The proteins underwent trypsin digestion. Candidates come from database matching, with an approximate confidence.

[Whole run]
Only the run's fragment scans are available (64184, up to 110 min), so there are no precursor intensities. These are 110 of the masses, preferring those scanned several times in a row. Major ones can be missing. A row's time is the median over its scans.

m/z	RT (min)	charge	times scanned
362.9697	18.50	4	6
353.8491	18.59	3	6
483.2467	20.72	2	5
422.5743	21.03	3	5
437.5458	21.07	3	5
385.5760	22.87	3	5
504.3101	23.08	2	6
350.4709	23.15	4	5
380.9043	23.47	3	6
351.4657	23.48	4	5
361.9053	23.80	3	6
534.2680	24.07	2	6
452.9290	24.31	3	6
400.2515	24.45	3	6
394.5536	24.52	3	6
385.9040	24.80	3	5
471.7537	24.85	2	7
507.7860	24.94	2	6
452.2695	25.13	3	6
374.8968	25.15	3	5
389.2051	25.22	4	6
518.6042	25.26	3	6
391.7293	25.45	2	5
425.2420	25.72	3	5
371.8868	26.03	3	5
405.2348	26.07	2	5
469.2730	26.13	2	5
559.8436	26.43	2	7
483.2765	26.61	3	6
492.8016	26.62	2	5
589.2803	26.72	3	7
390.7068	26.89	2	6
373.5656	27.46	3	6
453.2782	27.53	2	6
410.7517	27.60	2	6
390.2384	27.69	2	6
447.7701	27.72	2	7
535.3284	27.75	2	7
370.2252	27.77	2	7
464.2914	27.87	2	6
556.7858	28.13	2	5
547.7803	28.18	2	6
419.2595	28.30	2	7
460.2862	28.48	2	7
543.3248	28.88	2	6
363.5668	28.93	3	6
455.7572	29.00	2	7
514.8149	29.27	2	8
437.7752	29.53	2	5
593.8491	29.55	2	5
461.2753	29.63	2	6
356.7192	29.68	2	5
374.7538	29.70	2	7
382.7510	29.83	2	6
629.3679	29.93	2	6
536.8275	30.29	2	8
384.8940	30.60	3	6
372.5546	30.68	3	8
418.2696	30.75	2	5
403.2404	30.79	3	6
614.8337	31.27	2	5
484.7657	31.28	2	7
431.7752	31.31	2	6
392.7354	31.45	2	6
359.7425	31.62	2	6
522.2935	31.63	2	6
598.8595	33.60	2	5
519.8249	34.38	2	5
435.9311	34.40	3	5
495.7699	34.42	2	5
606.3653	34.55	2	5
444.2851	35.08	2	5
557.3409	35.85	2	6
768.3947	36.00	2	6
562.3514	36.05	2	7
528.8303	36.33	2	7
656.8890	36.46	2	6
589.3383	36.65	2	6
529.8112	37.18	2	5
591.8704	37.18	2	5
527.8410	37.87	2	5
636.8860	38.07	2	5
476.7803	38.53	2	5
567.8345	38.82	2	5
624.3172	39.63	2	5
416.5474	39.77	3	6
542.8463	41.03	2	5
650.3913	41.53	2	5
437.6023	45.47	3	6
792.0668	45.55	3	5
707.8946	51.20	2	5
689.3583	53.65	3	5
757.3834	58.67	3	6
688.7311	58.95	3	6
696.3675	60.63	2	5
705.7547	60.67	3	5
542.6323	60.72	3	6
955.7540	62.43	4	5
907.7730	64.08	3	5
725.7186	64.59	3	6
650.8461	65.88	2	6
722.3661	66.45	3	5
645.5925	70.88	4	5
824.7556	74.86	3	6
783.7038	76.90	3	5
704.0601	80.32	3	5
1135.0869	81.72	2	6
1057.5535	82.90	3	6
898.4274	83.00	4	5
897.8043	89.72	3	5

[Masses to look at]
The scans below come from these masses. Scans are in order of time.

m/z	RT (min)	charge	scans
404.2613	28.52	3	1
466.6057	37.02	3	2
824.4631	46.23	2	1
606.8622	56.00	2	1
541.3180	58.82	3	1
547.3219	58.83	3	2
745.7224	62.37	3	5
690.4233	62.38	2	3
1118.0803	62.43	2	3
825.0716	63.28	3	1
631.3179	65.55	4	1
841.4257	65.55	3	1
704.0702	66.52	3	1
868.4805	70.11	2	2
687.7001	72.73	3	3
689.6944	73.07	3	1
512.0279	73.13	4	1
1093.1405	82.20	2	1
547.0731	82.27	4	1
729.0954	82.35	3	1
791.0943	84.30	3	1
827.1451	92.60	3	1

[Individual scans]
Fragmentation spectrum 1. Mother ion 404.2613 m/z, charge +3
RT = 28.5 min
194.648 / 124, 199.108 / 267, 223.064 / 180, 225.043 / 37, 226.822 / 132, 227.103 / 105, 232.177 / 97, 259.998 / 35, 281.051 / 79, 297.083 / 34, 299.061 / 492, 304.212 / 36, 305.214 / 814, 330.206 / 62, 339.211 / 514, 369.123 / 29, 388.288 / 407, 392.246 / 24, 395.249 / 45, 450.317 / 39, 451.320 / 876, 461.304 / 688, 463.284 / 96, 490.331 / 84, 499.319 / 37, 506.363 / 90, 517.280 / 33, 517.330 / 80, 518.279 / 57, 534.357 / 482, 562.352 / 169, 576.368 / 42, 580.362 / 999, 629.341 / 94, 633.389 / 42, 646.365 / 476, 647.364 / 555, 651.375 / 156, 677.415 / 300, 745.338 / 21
Rank 1: no peptide assigned

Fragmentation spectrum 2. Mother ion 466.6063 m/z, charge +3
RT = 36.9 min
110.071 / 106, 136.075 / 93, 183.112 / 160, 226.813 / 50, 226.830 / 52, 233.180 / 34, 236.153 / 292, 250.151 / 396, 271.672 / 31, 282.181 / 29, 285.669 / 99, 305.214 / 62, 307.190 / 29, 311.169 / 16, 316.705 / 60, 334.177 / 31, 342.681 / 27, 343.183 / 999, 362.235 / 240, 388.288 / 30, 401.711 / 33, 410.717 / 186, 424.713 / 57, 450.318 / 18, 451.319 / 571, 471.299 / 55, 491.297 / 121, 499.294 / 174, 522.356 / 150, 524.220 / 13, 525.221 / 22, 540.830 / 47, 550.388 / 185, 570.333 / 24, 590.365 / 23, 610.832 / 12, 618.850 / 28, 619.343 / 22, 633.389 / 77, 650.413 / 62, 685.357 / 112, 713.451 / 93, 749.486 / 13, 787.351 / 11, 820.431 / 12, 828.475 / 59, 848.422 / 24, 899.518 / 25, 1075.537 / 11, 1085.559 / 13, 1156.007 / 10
Rank 1: (+304.21)-GHADYVK(+304.21)
Posterior probability: 99%
Not ruled out: none
Ion assignments:
y1 451.319
y2 550.388
y3 713.451
y4 828.475
y5 899.518
b1 362.235
b2 499.294
b2++ 250.151
b3 570.333
b3++ 285.669
b4 685.357
b4++ 343.183
b5 848.422
b5++ 424.713
b4-H2O++ 334.177
a2 471.299
a5 820.431
imm H 110.071
imm Y 136.075
whole tag 305.214

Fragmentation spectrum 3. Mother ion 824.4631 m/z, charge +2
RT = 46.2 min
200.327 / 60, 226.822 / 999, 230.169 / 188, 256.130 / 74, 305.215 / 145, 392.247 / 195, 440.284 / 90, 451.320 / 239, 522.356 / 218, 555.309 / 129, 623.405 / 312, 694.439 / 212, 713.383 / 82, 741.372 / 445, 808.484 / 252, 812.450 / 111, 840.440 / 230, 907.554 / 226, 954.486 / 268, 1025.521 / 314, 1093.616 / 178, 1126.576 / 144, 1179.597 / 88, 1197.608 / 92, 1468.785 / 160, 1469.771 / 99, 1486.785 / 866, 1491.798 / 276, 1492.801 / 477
Rank 1: (+304.21)-SYGEVNATAK(+304.21)
Posterior probability: 99%
Not ruled out: none
Ion assignments:
y1 451.320
y2 522.356
y3 623.405
y4 694.439
y5 808.484
y6 907.554
y8 1093.616
b1 392.247
b2 555.309
b4 741.372
b5 840.440
b6 954.486
b7 1025.521
b8 1126.576
b9 1197.608
b9-H2O 1179.597
a4 713.383
a5 812.450
whole tag 305.215

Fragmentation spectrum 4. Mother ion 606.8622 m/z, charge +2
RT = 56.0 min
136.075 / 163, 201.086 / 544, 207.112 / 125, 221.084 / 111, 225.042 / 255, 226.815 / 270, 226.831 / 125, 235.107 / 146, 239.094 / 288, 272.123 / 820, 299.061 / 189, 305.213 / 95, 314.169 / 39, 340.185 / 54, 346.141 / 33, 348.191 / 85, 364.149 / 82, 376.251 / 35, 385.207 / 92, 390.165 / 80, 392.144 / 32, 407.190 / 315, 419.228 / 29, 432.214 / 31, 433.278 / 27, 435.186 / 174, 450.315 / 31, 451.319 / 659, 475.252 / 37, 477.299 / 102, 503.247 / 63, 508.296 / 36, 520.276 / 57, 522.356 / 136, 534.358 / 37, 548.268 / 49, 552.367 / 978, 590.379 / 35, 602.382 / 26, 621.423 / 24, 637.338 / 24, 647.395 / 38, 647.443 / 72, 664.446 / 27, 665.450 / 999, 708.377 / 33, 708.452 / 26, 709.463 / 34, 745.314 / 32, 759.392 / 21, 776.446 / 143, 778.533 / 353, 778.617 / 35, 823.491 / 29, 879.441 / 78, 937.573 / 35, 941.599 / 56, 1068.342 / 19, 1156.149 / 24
Rank 1: AEAYILTK(+304.21)
Posterior probability: 99%
Not ruled out: none
Ion assignments:
y1 451.319
y2 552.367
y3 665.450
y4 778.533
y5 941.599
b2 201.086
b3 272.123
b4 435.186
b5 548.268
y2-H2O 534.358
y3-H2O 647.443
a4 407.190
a5 520.276
internal AY-CO 207.112
internal AY 235.107
internal EAY-H2O 346.141
internal AYI 348.191
internal EAY 364.149
imm Y 136.075
whole tag 305.213

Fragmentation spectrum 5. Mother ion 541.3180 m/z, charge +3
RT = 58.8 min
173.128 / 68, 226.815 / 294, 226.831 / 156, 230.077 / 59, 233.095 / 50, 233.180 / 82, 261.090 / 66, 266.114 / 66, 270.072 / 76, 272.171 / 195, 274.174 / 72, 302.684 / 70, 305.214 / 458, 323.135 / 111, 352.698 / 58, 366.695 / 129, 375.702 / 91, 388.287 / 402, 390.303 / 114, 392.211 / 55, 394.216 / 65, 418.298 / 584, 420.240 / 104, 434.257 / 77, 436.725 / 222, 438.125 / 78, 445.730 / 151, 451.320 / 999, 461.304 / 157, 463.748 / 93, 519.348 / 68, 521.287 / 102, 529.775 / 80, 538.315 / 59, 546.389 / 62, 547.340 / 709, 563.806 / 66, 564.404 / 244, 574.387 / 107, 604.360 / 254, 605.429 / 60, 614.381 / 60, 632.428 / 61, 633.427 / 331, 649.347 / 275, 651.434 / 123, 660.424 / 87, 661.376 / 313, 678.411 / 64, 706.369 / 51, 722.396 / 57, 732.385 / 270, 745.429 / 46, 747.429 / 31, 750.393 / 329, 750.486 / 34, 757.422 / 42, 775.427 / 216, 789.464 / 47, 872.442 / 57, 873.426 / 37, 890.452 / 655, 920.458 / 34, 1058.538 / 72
Rank 1: (+304.21)-LEGGNDVS(-18.01)LK(+304.21)
Posterior probability: 60%
Not ruled out: (+304.21)-LEGGND(-18.01)VSLK(+304.21) 20%; something else 20%
Localization is not certain.
Ion assignments for the first candidate:
y1 451.320
y2 564.404
y3 633.427
b1 418.298
b2 547.340
b3 604.360
b4 661.376
b5 775.427
b6 890.452
b8 1058.538
y2-H2O 546.389
b5-H2O 757.422
b6-H2O 872.442
b6-NH3 873.426
a1 390.303
a2 519.348
a5 747.429
internal ND 230.077
whole tag 305.214

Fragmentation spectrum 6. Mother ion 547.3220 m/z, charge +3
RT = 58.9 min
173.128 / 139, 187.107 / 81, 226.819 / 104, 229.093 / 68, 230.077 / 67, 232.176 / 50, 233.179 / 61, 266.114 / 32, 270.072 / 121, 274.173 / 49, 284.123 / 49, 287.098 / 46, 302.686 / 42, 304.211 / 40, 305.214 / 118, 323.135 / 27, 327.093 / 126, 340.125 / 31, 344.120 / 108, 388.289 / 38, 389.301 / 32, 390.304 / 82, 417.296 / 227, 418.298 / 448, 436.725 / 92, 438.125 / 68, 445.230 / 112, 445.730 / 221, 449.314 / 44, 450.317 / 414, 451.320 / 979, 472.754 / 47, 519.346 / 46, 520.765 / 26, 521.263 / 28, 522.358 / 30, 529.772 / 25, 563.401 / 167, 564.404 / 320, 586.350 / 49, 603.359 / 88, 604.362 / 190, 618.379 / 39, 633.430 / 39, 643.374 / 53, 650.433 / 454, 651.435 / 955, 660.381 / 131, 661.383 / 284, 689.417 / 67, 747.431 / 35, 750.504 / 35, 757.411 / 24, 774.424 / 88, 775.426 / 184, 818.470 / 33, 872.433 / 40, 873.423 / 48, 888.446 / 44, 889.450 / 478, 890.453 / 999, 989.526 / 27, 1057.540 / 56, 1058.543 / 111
Rank 1: (+304.21)-LEGGNDVSLK(+304.21)
Posterior probability: 99%
Not ruled out: none
Ion assignments:
y1 451.320
y2 564.404
y3 651.435
y4 750.504
b1 418.298
b3 604.362
b4 661.383
b5 775.426
b6 890.453
b7 989.526
y3-H2O 633.430
b3-H2O 586.350
b4-H2O 643.374
b5-H2O 757.411
b6-NH3 873.423
b8-H2O 1058.543
a1 390.304
a2 519.346
a5 747.431
internal VS 187.107
internal GGN 229.093
internal ND 230.077
internal GND 287.098
internal GGND 344.120
whole tag 305.214

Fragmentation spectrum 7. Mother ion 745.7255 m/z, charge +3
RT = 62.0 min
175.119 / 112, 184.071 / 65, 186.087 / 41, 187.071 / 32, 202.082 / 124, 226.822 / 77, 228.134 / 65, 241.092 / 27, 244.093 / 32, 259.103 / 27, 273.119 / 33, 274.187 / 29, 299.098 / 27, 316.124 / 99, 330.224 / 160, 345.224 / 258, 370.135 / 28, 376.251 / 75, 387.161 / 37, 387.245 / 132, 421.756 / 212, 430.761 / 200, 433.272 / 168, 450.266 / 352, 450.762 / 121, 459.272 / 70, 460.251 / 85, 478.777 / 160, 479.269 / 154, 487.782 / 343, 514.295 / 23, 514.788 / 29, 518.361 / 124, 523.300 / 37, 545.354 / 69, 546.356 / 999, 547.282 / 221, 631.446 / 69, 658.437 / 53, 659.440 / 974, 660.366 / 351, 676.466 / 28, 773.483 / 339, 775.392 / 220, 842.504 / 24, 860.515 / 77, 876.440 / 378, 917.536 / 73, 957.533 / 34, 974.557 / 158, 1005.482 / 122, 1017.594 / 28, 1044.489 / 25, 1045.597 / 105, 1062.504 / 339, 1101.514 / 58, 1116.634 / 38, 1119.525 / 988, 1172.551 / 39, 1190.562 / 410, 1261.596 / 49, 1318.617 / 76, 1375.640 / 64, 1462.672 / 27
Rank 1: (+304.21)-AGLINSGGAAGGETDLSDAVR
Posterior probability: 99%
Not ruled out: none
Ion assignments:
y1 175.119
y2 274.187
y3 345.224
y4 460.251
y5 547.282
y6 660.366
y7 775.392
y8 876.440
y9 1005.482
y10 1062.504
y11 1119.525
y12 1190.562
y13 1261.596
y14 1318.617
y15 1375.640
y16 1462.672
b1 376.251
b2 433.272
b3 546.356
b4 659.440
b5 773.483
b6 860.515
b7 917.536
b8 974.557
b9 1045.597
b10 1116.634
y10-H2O 1044.489
y11-H2O 1101.514
y12-H2O 1172.551
b6-H2O 842.504
b8-NH3 957.533
a3 518.361
a4 631.446
a9 1017.594
internal NS-H2O 184.071
internal GGA 186.087
internal GE 187.071
internal NS 202.082
internal IN 228.134
internal NSG-H2O 241.092
internal GGE 244.093
internal NSG 259.103
internal SGGA 273.119
internal NSGG 316.124

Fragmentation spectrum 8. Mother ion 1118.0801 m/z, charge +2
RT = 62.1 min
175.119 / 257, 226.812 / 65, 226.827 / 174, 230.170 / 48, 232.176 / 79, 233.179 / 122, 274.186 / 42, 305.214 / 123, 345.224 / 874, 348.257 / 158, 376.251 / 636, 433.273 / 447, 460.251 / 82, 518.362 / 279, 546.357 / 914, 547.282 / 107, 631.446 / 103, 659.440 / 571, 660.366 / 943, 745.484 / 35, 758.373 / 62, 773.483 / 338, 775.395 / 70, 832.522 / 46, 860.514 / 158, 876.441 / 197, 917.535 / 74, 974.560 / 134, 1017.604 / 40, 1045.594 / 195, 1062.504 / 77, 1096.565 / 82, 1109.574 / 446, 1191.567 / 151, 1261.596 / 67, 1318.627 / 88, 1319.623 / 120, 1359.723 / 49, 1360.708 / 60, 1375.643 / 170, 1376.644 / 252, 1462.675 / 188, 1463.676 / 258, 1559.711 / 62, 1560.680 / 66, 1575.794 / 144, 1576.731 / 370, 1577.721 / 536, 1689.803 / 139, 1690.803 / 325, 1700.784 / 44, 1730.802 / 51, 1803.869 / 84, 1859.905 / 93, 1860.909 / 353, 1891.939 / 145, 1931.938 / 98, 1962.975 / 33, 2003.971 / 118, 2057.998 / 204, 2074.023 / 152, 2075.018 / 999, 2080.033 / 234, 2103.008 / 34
Same neutral mass as scan 7, in a different charge state and at about the same time. The peaks in common include scan 7's y6, y7, y8, y10, y13, y14, y15 and y16.
Rank 1: (+304.21)-AGLINSGGAAGGETDLSDAVR
Posterior probability: 99%
Not ruled out: none
Ion assignments:
y1 175.119
y2 274.186
y3 345.224
y4 460.251
y5 547.282
y6 660.366
y7 775.395
y8 876.441
y10 1062.504
y13 1261.596
y14 1318.627
y15 1375.643
y16 1462.675
y17 1576.731
y18 1689.803
y20 1859.905
b1 376.251
b2 433.273
b3 546.357
b4 659.440
b5 773.483
b6 860.514
b7 917.535
b8 974.560
b9 1045.594
b13 1359.723
b15 1575.794
y7-NH3 758.373
a1 348.257
a3 518.362
a4 631.446
a5 745.484
a6 832.522
a9 1017.604
p-NH3++ 1109.574
whole tag 305.214
y14 13C 1319.623
y15 13C 1376.644
y16 13C 1463.676
y17 13C 1577.721

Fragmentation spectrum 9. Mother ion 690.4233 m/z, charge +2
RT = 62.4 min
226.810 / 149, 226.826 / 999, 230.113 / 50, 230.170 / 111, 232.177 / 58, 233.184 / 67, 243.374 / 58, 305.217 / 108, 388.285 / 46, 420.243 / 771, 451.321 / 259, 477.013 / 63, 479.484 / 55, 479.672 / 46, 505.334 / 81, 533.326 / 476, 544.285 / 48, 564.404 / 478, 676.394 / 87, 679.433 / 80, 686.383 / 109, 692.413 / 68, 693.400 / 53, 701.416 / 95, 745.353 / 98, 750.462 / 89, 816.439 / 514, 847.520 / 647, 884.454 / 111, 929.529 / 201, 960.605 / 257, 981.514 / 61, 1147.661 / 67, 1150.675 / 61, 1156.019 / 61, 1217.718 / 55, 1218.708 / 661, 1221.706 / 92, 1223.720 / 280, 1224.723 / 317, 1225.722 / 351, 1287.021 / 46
Rank 1: (+304.21)-DLPADLK(+304.21)
Posterior probability: 99%
Not ruled out: none
Ion assignments:
y1 451.321
y2 564.404
y3 679.433
y4 750.462
y5 847.520
y6 960.605
b1 420.243
b2 533.326
b4 701.416
b5 816.439
b6 929.529
a2 505.334
whole tag 305.217

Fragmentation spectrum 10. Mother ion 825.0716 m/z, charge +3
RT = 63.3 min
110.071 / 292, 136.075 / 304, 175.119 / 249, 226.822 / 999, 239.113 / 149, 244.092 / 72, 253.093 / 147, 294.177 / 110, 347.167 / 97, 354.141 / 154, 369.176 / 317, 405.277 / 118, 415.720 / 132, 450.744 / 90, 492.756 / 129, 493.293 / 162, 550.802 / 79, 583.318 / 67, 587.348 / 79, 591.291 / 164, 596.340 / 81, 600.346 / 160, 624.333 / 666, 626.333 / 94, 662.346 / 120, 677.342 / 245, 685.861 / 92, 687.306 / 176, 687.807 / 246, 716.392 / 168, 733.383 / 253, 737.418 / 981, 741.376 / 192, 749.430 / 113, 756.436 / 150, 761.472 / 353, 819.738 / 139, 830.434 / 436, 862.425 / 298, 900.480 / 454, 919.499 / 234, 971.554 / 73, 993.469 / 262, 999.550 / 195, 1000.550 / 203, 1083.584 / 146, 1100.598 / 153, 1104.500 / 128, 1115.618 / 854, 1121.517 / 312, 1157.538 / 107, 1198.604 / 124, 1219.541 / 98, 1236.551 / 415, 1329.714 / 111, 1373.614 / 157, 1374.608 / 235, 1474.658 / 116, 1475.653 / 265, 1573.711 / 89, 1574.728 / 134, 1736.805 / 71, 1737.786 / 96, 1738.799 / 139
Rank 1: (+304.21)-STMIYVTHDQMEATTLGDR
Posterior probability: 99%
Not ruled out: none
Ion assignments:
y1 175.119
y3 347.167
y6 662.346
y7 733.383
y8 862.425
y9 993.469
y10 1121.517
y11 1236.551
y12 1373.614
y12++ 687.306
y13 1474.658
y14 1573.711
b2 493.293
b3 624.333
b4 737.418
b5 900.480
b6 999.550
b7 1100.598
y10-NH3 1104.500
a3 596.340
a6 971.554
internal TH 239.113
internal DQ 244.092
internal HD 253.093
internal THD 354.141
imm H 110.071
imm Y 136.075
y12++ 13C 687.807
b6 13C 1000.550
y12 13C 1374.608
y14 13C 1574.728

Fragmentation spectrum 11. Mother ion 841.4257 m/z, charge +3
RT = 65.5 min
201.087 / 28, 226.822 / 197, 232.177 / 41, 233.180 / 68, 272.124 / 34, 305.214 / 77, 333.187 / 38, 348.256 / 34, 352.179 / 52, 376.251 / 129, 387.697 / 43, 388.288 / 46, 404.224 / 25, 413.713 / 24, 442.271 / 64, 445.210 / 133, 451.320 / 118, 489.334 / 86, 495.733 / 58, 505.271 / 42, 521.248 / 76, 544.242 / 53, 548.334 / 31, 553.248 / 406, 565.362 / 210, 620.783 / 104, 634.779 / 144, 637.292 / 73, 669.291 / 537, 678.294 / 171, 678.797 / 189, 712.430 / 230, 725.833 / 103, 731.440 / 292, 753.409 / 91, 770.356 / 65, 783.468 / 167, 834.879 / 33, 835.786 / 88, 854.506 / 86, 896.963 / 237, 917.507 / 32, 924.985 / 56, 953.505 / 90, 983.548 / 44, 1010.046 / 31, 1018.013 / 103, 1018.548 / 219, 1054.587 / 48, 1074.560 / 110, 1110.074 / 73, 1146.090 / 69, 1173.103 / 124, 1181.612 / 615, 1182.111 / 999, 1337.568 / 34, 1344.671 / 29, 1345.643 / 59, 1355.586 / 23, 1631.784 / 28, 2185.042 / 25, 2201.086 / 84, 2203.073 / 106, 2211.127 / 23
Rank 1: (+304.21)-HM(+15.99)NADTDYSIAEAAFNK(+304.21)
Posterior probability: 90%
Not ruled out: none
Ion assignments:
y1 451.320
y2 565.362
y3 712.430
y4 783.468
y5 854.506
y6 983.548
y7 1054.587
b1 442.271
b3++ 352.179
b4++ 387.697
b5++ 445.210
b6++ 495.733
b7++ 553.248
b8++ 634.779
b9 1355.586
b9++ 678.294
b11++ 770.356
b12++ 834.879
y2-NH3 548.334
b7-H2O++ 544.242
b9-H2O 1337.568
b9-H2O++ 669.291
b10-H2O++ 725.833
internal AEA 272.124
whole tag 305.214
b9++ 13C 678.797

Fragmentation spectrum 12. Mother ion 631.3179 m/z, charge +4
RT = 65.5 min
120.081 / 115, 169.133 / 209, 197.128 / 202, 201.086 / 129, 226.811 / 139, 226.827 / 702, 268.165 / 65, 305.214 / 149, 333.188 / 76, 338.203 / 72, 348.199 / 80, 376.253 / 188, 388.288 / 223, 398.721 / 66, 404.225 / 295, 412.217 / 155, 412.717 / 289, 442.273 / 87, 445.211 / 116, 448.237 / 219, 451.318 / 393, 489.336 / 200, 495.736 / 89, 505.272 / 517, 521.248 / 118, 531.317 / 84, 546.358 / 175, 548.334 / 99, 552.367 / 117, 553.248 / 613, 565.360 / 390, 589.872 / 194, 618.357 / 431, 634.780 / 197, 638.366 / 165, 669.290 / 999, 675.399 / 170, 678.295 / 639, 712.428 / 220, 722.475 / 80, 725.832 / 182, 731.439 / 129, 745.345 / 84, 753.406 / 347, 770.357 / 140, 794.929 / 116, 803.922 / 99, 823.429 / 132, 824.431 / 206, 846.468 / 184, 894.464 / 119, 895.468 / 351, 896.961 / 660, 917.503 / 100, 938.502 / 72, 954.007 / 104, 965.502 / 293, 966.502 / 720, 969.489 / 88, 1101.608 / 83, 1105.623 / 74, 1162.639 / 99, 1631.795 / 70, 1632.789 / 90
Same neutral mass as scan 11, in a different charge state and at about the same time. Shared peaks include scan 11's b6++, b7++, b8++, b9++, b11++, y1, y2 and y3.
Rank 1: (+304.21)-HM(+15.99)NADTDYSIAEAAFNK(+304.21)
Posterior probability: 99%
Not ruled out: none
Ion assignments:
y1 451.318
y2 565.360
y3 712.428
b1 442.273
b5++ 445.211
b6++ 495.736
b7++ 553.248
b8++ 634.780
b9++ 678.295
b11++ 770.357
y2-NH3 548.334
b9-H2O++ 669.290
b10-H2O++ 725.832
imm F 120.081
whole tag 305.214

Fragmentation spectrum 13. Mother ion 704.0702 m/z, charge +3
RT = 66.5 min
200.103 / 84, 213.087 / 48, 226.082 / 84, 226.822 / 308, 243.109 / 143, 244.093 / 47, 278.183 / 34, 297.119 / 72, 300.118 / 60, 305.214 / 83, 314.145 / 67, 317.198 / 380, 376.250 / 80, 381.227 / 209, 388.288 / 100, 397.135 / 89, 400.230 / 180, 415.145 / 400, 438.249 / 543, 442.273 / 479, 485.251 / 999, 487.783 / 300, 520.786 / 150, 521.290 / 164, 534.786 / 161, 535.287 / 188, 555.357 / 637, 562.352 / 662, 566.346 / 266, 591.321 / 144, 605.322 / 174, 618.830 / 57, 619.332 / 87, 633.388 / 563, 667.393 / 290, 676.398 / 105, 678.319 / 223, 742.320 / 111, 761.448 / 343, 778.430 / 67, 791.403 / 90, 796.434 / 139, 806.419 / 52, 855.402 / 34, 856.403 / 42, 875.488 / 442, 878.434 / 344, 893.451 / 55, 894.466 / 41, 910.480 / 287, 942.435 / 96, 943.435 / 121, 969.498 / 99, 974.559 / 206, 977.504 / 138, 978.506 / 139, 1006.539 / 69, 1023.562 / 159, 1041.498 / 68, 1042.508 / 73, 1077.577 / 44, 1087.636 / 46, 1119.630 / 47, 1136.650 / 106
Rank 1: (+304.21)-ASVAQNVILNETK(+304.21)D
Posterior probability: 99%
Not ruled out: none
Ion assignments:
y2 566.346
y3 667.393
y4 796.434
y5 910.480
y6 1023.562
y7 1136.650
b1 376.250
b3 562.352
b4 633.388
b5 761.448
b6 875.488
b7 974.559
b8 1087.636
y4-H2O 778.430
y5-NH3 893.451
y6-NH3 1006.539
y7-NH3 1119.630
internal AQN 314.145
whole tag 305.214

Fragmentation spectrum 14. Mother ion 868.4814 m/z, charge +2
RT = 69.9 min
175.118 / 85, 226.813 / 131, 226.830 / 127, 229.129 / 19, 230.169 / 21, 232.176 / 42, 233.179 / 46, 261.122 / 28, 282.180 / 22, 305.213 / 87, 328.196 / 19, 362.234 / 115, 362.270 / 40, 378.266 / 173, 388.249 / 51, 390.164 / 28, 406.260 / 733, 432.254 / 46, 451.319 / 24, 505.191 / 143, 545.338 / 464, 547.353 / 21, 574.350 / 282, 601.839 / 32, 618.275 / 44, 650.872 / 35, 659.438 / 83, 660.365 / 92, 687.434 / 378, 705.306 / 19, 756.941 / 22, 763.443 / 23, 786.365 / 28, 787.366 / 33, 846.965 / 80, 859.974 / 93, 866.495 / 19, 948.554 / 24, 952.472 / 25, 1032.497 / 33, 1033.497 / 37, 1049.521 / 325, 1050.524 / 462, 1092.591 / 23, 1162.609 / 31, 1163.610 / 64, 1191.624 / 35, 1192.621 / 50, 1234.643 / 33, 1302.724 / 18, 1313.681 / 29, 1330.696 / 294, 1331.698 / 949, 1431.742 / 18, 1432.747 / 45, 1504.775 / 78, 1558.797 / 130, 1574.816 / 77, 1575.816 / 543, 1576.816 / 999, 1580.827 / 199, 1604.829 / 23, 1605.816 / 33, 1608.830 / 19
Rank 1: (+304.21)-TPAIPYEDLSVAR
Posterior probability: 99%
Not ruled out: none
Ion assignments:
y1 175.118
y4 432.254
y5 545.338
y6 660.365
y8 952.472
y9 1049.521
y10 1162.609
y12 1330.696
b1 406.260
b3 574.350
b4 687.434
b8 1191.624
y2-NH3 229.129
y3-NH3 328.196
y9-NH3 1032.497
a1 378.266
a4 659.438
internal PAI 282.180
internal PYE 390.164
internal PYED 505.191
internal PYEDL 618.275
internal PYEDLS 705.306
whole tag 305.213
y9-NH3 13C 1033.497
b8 13C 1192.621

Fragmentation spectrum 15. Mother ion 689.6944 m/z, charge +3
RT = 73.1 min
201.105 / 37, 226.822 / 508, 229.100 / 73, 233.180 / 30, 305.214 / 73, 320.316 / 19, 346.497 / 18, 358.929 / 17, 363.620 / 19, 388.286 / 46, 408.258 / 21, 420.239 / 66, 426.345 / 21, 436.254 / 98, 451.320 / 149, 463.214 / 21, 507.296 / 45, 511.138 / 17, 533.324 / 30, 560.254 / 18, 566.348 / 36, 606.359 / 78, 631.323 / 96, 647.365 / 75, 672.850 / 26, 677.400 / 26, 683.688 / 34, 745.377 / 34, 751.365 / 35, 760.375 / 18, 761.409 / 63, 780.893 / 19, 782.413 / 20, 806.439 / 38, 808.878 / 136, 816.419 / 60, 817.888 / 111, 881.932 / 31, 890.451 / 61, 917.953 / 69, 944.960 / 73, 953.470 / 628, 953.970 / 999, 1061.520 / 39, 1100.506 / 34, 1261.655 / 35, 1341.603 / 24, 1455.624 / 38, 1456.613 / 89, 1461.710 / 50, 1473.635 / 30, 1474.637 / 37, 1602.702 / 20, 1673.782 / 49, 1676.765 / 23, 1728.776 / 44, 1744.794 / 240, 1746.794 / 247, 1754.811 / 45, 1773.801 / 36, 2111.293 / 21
Rank 1: (+304.21)-MAVAESGMGIVEDK(+304.21) plus a sodium ion in place of a proton (+21.982 Da), site not determined
Posterior probability: 90%
Not ruled out: none
Ion assignments:
y1 451.320
y2 566.348
y9 1261.655
y9++ 631.323
y11 1461.710
y12++ 780.893
y13++ 816.419
b1 436.254
b2 507.296
b3 606.359
b4 677.400
b5 806.439
a1 408.258
p-H2O+++ 683.688
whole tag 305.214

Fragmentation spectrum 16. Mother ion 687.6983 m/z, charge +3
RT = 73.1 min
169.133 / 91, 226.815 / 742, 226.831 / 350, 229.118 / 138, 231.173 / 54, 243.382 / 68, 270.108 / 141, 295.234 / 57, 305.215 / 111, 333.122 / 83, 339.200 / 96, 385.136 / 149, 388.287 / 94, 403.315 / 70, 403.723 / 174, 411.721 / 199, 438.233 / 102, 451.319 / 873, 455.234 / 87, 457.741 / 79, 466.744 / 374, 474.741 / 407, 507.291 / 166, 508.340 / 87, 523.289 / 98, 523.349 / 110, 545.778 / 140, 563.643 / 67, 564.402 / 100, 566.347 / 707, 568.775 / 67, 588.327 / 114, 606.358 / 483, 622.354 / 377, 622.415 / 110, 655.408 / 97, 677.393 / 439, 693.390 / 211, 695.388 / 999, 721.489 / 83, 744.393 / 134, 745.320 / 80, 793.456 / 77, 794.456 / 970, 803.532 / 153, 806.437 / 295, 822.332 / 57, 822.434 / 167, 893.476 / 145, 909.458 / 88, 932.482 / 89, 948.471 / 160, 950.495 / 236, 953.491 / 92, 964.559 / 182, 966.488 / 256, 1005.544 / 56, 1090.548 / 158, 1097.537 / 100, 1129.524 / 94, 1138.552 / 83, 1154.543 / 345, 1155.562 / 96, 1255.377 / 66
Against scan 15, this peptide measures about 5.99 Da lighter. Recurring here: that scan's b2, b3, b4, b5, y1 and y2.
Rank 1: (+304.21)-MAVAESGM(+15.99)GIVEDK(+304.21)
Posterior probability: 80%
Not ruled out: (+304.21)-M(+15.99)AVAESGMGIVEDK(+304.21) 15%
Localization is not certain.
Ion assignments for the first candidate:
y1 451.319
y2 566.347
y3 695.388
y4 794.456
y6 964.559
b2 507.291
b3 606.358
b4 677.393
b5 806.437
b6 893.476
b7 950.495
b8 1097.537
b9 1154.543
b7-H2O 932.482
b9-CH4SO 1090.548
internal VE 229.118
whole tag 305.215

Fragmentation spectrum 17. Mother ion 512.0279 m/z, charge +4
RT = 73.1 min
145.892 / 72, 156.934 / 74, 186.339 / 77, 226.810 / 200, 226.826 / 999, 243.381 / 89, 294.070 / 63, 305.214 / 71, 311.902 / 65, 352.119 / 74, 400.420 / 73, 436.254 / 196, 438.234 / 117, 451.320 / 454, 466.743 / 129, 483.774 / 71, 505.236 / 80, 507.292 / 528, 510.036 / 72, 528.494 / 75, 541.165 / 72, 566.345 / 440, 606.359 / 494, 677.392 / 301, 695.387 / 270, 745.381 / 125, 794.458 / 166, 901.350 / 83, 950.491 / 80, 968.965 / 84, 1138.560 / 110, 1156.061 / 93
Relative to scan 15, this peptide measures about 21.98 Da lighter. Recurring here: that scan's b1, b2, b3, b4, y1 and y2.
Rank 1: (+304.21)-MAVAESGMGIVEDK(+304.21)
Posterior probability: 99%
Not ruled out: none
Ion assignments:
y1 451.320
y2 566.345
y3 695.387
y4 794.458
b1 436.254
b2 507.292
b3 606.359
b4 677.392
b7 950.491
b9 1138.560
whole tag 305.214

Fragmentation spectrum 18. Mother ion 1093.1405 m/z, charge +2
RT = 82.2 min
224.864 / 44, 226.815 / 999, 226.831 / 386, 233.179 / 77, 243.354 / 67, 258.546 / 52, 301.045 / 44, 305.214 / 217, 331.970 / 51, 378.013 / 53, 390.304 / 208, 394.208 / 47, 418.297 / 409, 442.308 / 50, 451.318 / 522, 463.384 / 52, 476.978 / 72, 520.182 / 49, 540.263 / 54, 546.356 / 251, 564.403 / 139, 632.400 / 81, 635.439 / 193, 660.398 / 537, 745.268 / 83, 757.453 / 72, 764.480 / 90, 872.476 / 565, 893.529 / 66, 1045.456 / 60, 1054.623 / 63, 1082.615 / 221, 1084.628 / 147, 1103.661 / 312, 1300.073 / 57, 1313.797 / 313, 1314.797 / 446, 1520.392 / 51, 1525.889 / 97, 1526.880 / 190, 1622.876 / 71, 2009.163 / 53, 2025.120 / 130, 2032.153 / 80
Rank 1: (+304.21)-IQNPDPLPLEEAIK(+304.21)
Posterior probability: 99%
Not ruled out: none
Ion assignments:
y1 451.318
y2 564.403
y3 635.439
y4 764.480
y5 893.529
y7 1103.661
y9 1313.797
y11 1525.889
b1 418.297
b2 546.356
b3 660.398
b4 757.453
b5 872.476
b7 1082.615
a1 390.304
a3 632.400
a7 1054.623
p-NH3++ 1084.628
internal PLEEA 540.263
whole tag 305.214
y9 13C 1314.797

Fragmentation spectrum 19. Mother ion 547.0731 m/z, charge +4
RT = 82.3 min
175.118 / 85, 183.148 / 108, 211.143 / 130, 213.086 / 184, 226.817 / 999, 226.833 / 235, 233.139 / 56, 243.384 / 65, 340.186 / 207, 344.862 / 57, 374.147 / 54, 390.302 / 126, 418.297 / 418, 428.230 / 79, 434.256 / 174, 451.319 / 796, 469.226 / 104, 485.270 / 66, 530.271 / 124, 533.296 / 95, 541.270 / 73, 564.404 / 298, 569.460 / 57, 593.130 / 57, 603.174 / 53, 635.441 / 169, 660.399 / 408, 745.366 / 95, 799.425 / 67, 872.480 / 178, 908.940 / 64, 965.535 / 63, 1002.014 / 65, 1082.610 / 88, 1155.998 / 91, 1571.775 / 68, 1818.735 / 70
The same neutral mass as scan 18, at another charge and at about the same time. The peaks in common include scan 18's b1, b3, b5, b7, y1, y2 and y3.
Rank 1: (+304.21)-IQNPDPLPLEEAIK(+304.21)
Posterior probability: 99%
Not ruled out: none
Ion assignments:
y1 451.319
y2 564.404
y3 635.441
b1 418.297
b3 660.399
b5 872.480
b7 1082.610
a1 390.302
internal PL-CO 183.148
internal PL 211.143
internal PD 213.086
internal PLE 340.186
internal PLEE 469.226

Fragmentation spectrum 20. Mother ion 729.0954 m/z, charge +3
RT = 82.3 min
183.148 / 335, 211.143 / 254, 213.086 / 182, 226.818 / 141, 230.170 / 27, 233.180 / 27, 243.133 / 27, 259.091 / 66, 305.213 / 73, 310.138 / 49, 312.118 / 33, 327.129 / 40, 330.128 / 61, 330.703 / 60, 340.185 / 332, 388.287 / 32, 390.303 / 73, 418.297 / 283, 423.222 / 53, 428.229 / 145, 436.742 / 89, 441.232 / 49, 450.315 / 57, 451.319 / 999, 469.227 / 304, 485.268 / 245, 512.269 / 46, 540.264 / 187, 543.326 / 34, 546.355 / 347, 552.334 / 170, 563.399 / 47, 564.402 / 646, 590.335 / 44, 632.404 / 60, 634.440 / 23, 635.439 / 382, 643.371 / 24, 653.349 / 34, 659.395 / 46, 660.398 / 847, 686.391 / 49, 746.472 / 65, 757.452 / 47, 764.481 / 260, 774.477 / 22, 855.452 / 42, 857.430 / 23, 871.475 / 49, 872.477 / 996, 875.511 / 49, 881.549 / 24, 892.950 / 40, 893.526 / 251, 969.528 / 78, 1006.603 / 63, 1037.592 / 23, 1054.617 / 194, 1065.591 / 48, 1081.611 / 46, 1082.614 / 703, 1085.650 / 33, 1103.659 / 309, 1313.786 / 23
The same neutral mass as scan 19, at another charge and at about the same time. Shared peaks include scan 19's b1, b3, b5, b7, y1, y2 and y3.
Rank 1: (+304.21)-IQNPDPLPLEEAIK(+304.21)
Posterior probability: 99%
Not ruled out: none
Ion assignments:
y1 451.319
y2 564.402
y3 635.439
y4 764.481
y5 893.526
y6 1006.603
y7 1103.659
y7++ 552.334
y9 1313.786
b1 418.297
b2 546.355
b3 660.398
b4 757.452
b5 872.477
b6 969.528
b7 1082.614
y4-H2O 746.472
y5-H2O 875.511
y7-H2O 1085.650
y7-H2O++ 543.326
b3-NH3 643.371
b5-NH3 855.452
b7-NH3 1065.591
a1 390.303
a3 632.404
a7 1054.617
internal PL-CO 183.148
internal PL 211.143
internal PD 213.086
internal LE 243.133
internal EE 259.091
internal PDP 310.138
internal EEA-H2O 312.118
internal NPD 327.129
internal EEA 330.128
internal PLE 340.185
internal PDPL 423.222
internal PLEE 469.227
internal PLEEA 540.264
internal PLEEAI 653.349
whole tag 305.213

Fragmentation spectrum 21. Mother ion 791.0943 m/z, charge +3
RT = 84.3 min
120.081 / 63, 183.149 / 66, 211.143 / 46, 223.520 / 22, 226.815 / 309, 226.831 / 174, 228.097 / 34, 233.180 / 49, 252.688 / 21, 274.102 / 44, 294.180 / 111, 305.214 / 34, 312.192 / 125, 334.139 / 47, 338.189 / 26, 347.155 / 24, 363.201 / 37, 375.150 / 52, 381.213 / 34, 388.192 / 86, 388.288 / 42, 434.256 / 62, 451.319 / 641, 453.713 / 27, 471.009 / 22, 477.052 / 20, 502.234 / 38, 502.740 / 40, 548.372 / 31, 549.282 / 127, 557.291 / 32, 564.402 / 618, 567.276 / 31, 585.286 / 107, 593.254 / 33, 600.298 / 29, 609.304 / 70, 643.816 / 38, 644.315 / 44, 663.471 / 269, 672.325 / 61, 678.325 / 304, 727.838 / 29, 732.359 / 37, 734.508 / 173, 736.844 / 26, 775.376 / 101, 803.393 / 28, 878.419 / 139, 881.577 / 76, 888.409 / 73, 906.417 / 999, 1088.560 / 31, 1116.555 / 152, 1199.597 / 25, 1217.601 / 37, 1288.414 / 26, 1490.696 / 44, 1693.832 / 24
Rank 1: (+304.21)-EDEPMPLTSGEFAVLK(+304.21)
Posterior probability: 99%
Not ruled out: none
Ion assignments:
y1 451.319
y2 564.402
y3 663.471
y4 734.508
y5 881.577
b1 434.256
b2 549.282
b3 678.325
b4 775.376
b5 906.417
b7 1116.555
b8 1217.601
b11 1490.696
b5-H2O 888.409
b8-H2O 1199.597
a5 878.419
a7 1088.560
internal PL-CO 183.149
internal PL 211.143
internal SGE 274.102
internal PLT-H2O 294.180
internal PLT 312.192
internal GEF 334.139
internal TSGE 375.150
internal PLTSGE 585.286
imm F 120.081
whole tag 305.214

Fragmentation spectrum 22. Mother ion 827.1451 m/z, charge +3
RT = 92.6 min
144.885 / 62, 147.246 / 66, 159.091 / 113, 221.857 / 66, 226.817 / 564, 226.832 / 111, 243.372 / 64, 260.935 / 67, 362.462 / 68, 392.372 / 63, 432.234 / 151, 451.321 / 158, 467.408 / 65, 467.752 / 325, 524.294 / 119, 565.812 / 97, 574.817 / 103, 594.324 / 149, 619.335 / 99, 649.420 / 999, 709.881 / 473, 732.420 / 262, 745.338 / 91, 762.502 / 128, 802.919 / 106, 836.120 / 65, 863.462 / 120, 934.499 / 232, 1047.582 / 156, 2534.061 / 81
Rank 1: (+304.21)-QDALMALTGNVWLIPTK(+304.21)
Posterior probability: 99%
Not ruled out: none
Ion assignments:
y1 451.321
y3 649.420
y4 762.502
b3 619.335
b4 732.420
b5 863.462
b6 934.499
b7 1047.582
imm W 159.091

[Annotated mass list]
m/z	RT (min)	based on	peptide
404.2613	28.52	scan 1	no label
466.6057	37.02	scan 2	(+304.21)-GHADYVK(+304.21)
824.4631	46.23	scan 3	(+304.21)-SYGEVNATAK(+304.21)
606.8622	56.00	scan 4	AEAYILTK(+304.21)
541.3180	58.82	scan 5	(+304.21)-LEGGNDVS(-18.01)LK(+304.21) (uncertain)
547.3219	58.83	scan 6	(+304.21)-LEGGNDVSLK(+304.21)
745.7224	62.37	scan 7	(+304.21)-AGLINSGGAAGGETDLSDAVR
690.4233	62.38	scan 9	(+304.21)-DLPADLK(+304.21)
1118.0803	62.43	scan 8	(+304.21)-AGLINSGGAAGGETDLSDAVR
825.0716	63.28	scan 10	(+304.21)-STMIYVTHDQMEATTLGDR
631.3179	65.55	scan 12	(+304.21)-HM(+15.99)NADTDYSIAEAAFNK(+304.21)
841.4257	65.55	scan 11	(+304.21)-HM(+15.99)NADTDYSIAEAAFNK(+304.21)
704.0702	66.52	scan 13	(+304.21)-ASVAQNVILNETK(+304.21)D
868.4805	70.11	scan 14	(+304.21)-TPAIPYEDLSVAR
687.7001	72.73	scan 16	(+304.21)-MAVAESGM(+15.99)GIVEDK(+304.21) (site uncertain)
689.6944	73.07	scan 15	(+304.21)-MAVAESGMGIVEDK(+304.21) plus a sodium ion in place of a proton (+21.982 Da), site not determined
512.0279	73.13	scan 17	(+304.21)-MAVAESGMGIVEDK(+304.21)
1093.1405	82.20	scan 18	(+304.21)-IQNPDPLPLEEAIK(+304.21)
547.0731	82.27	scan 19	(+304.21)-IQNPDPLPLEEAIK(+304.21)
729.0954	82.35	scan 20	(+304.21)-IQNPDPLPLEEAIK(+304.21)
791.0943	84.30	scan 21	(+304.21)-EDEPMPLTSGEFAVLK(+304.21)
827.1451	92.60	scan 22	(+304.21)-QDALMALTGNVWLIPTK(+304.21)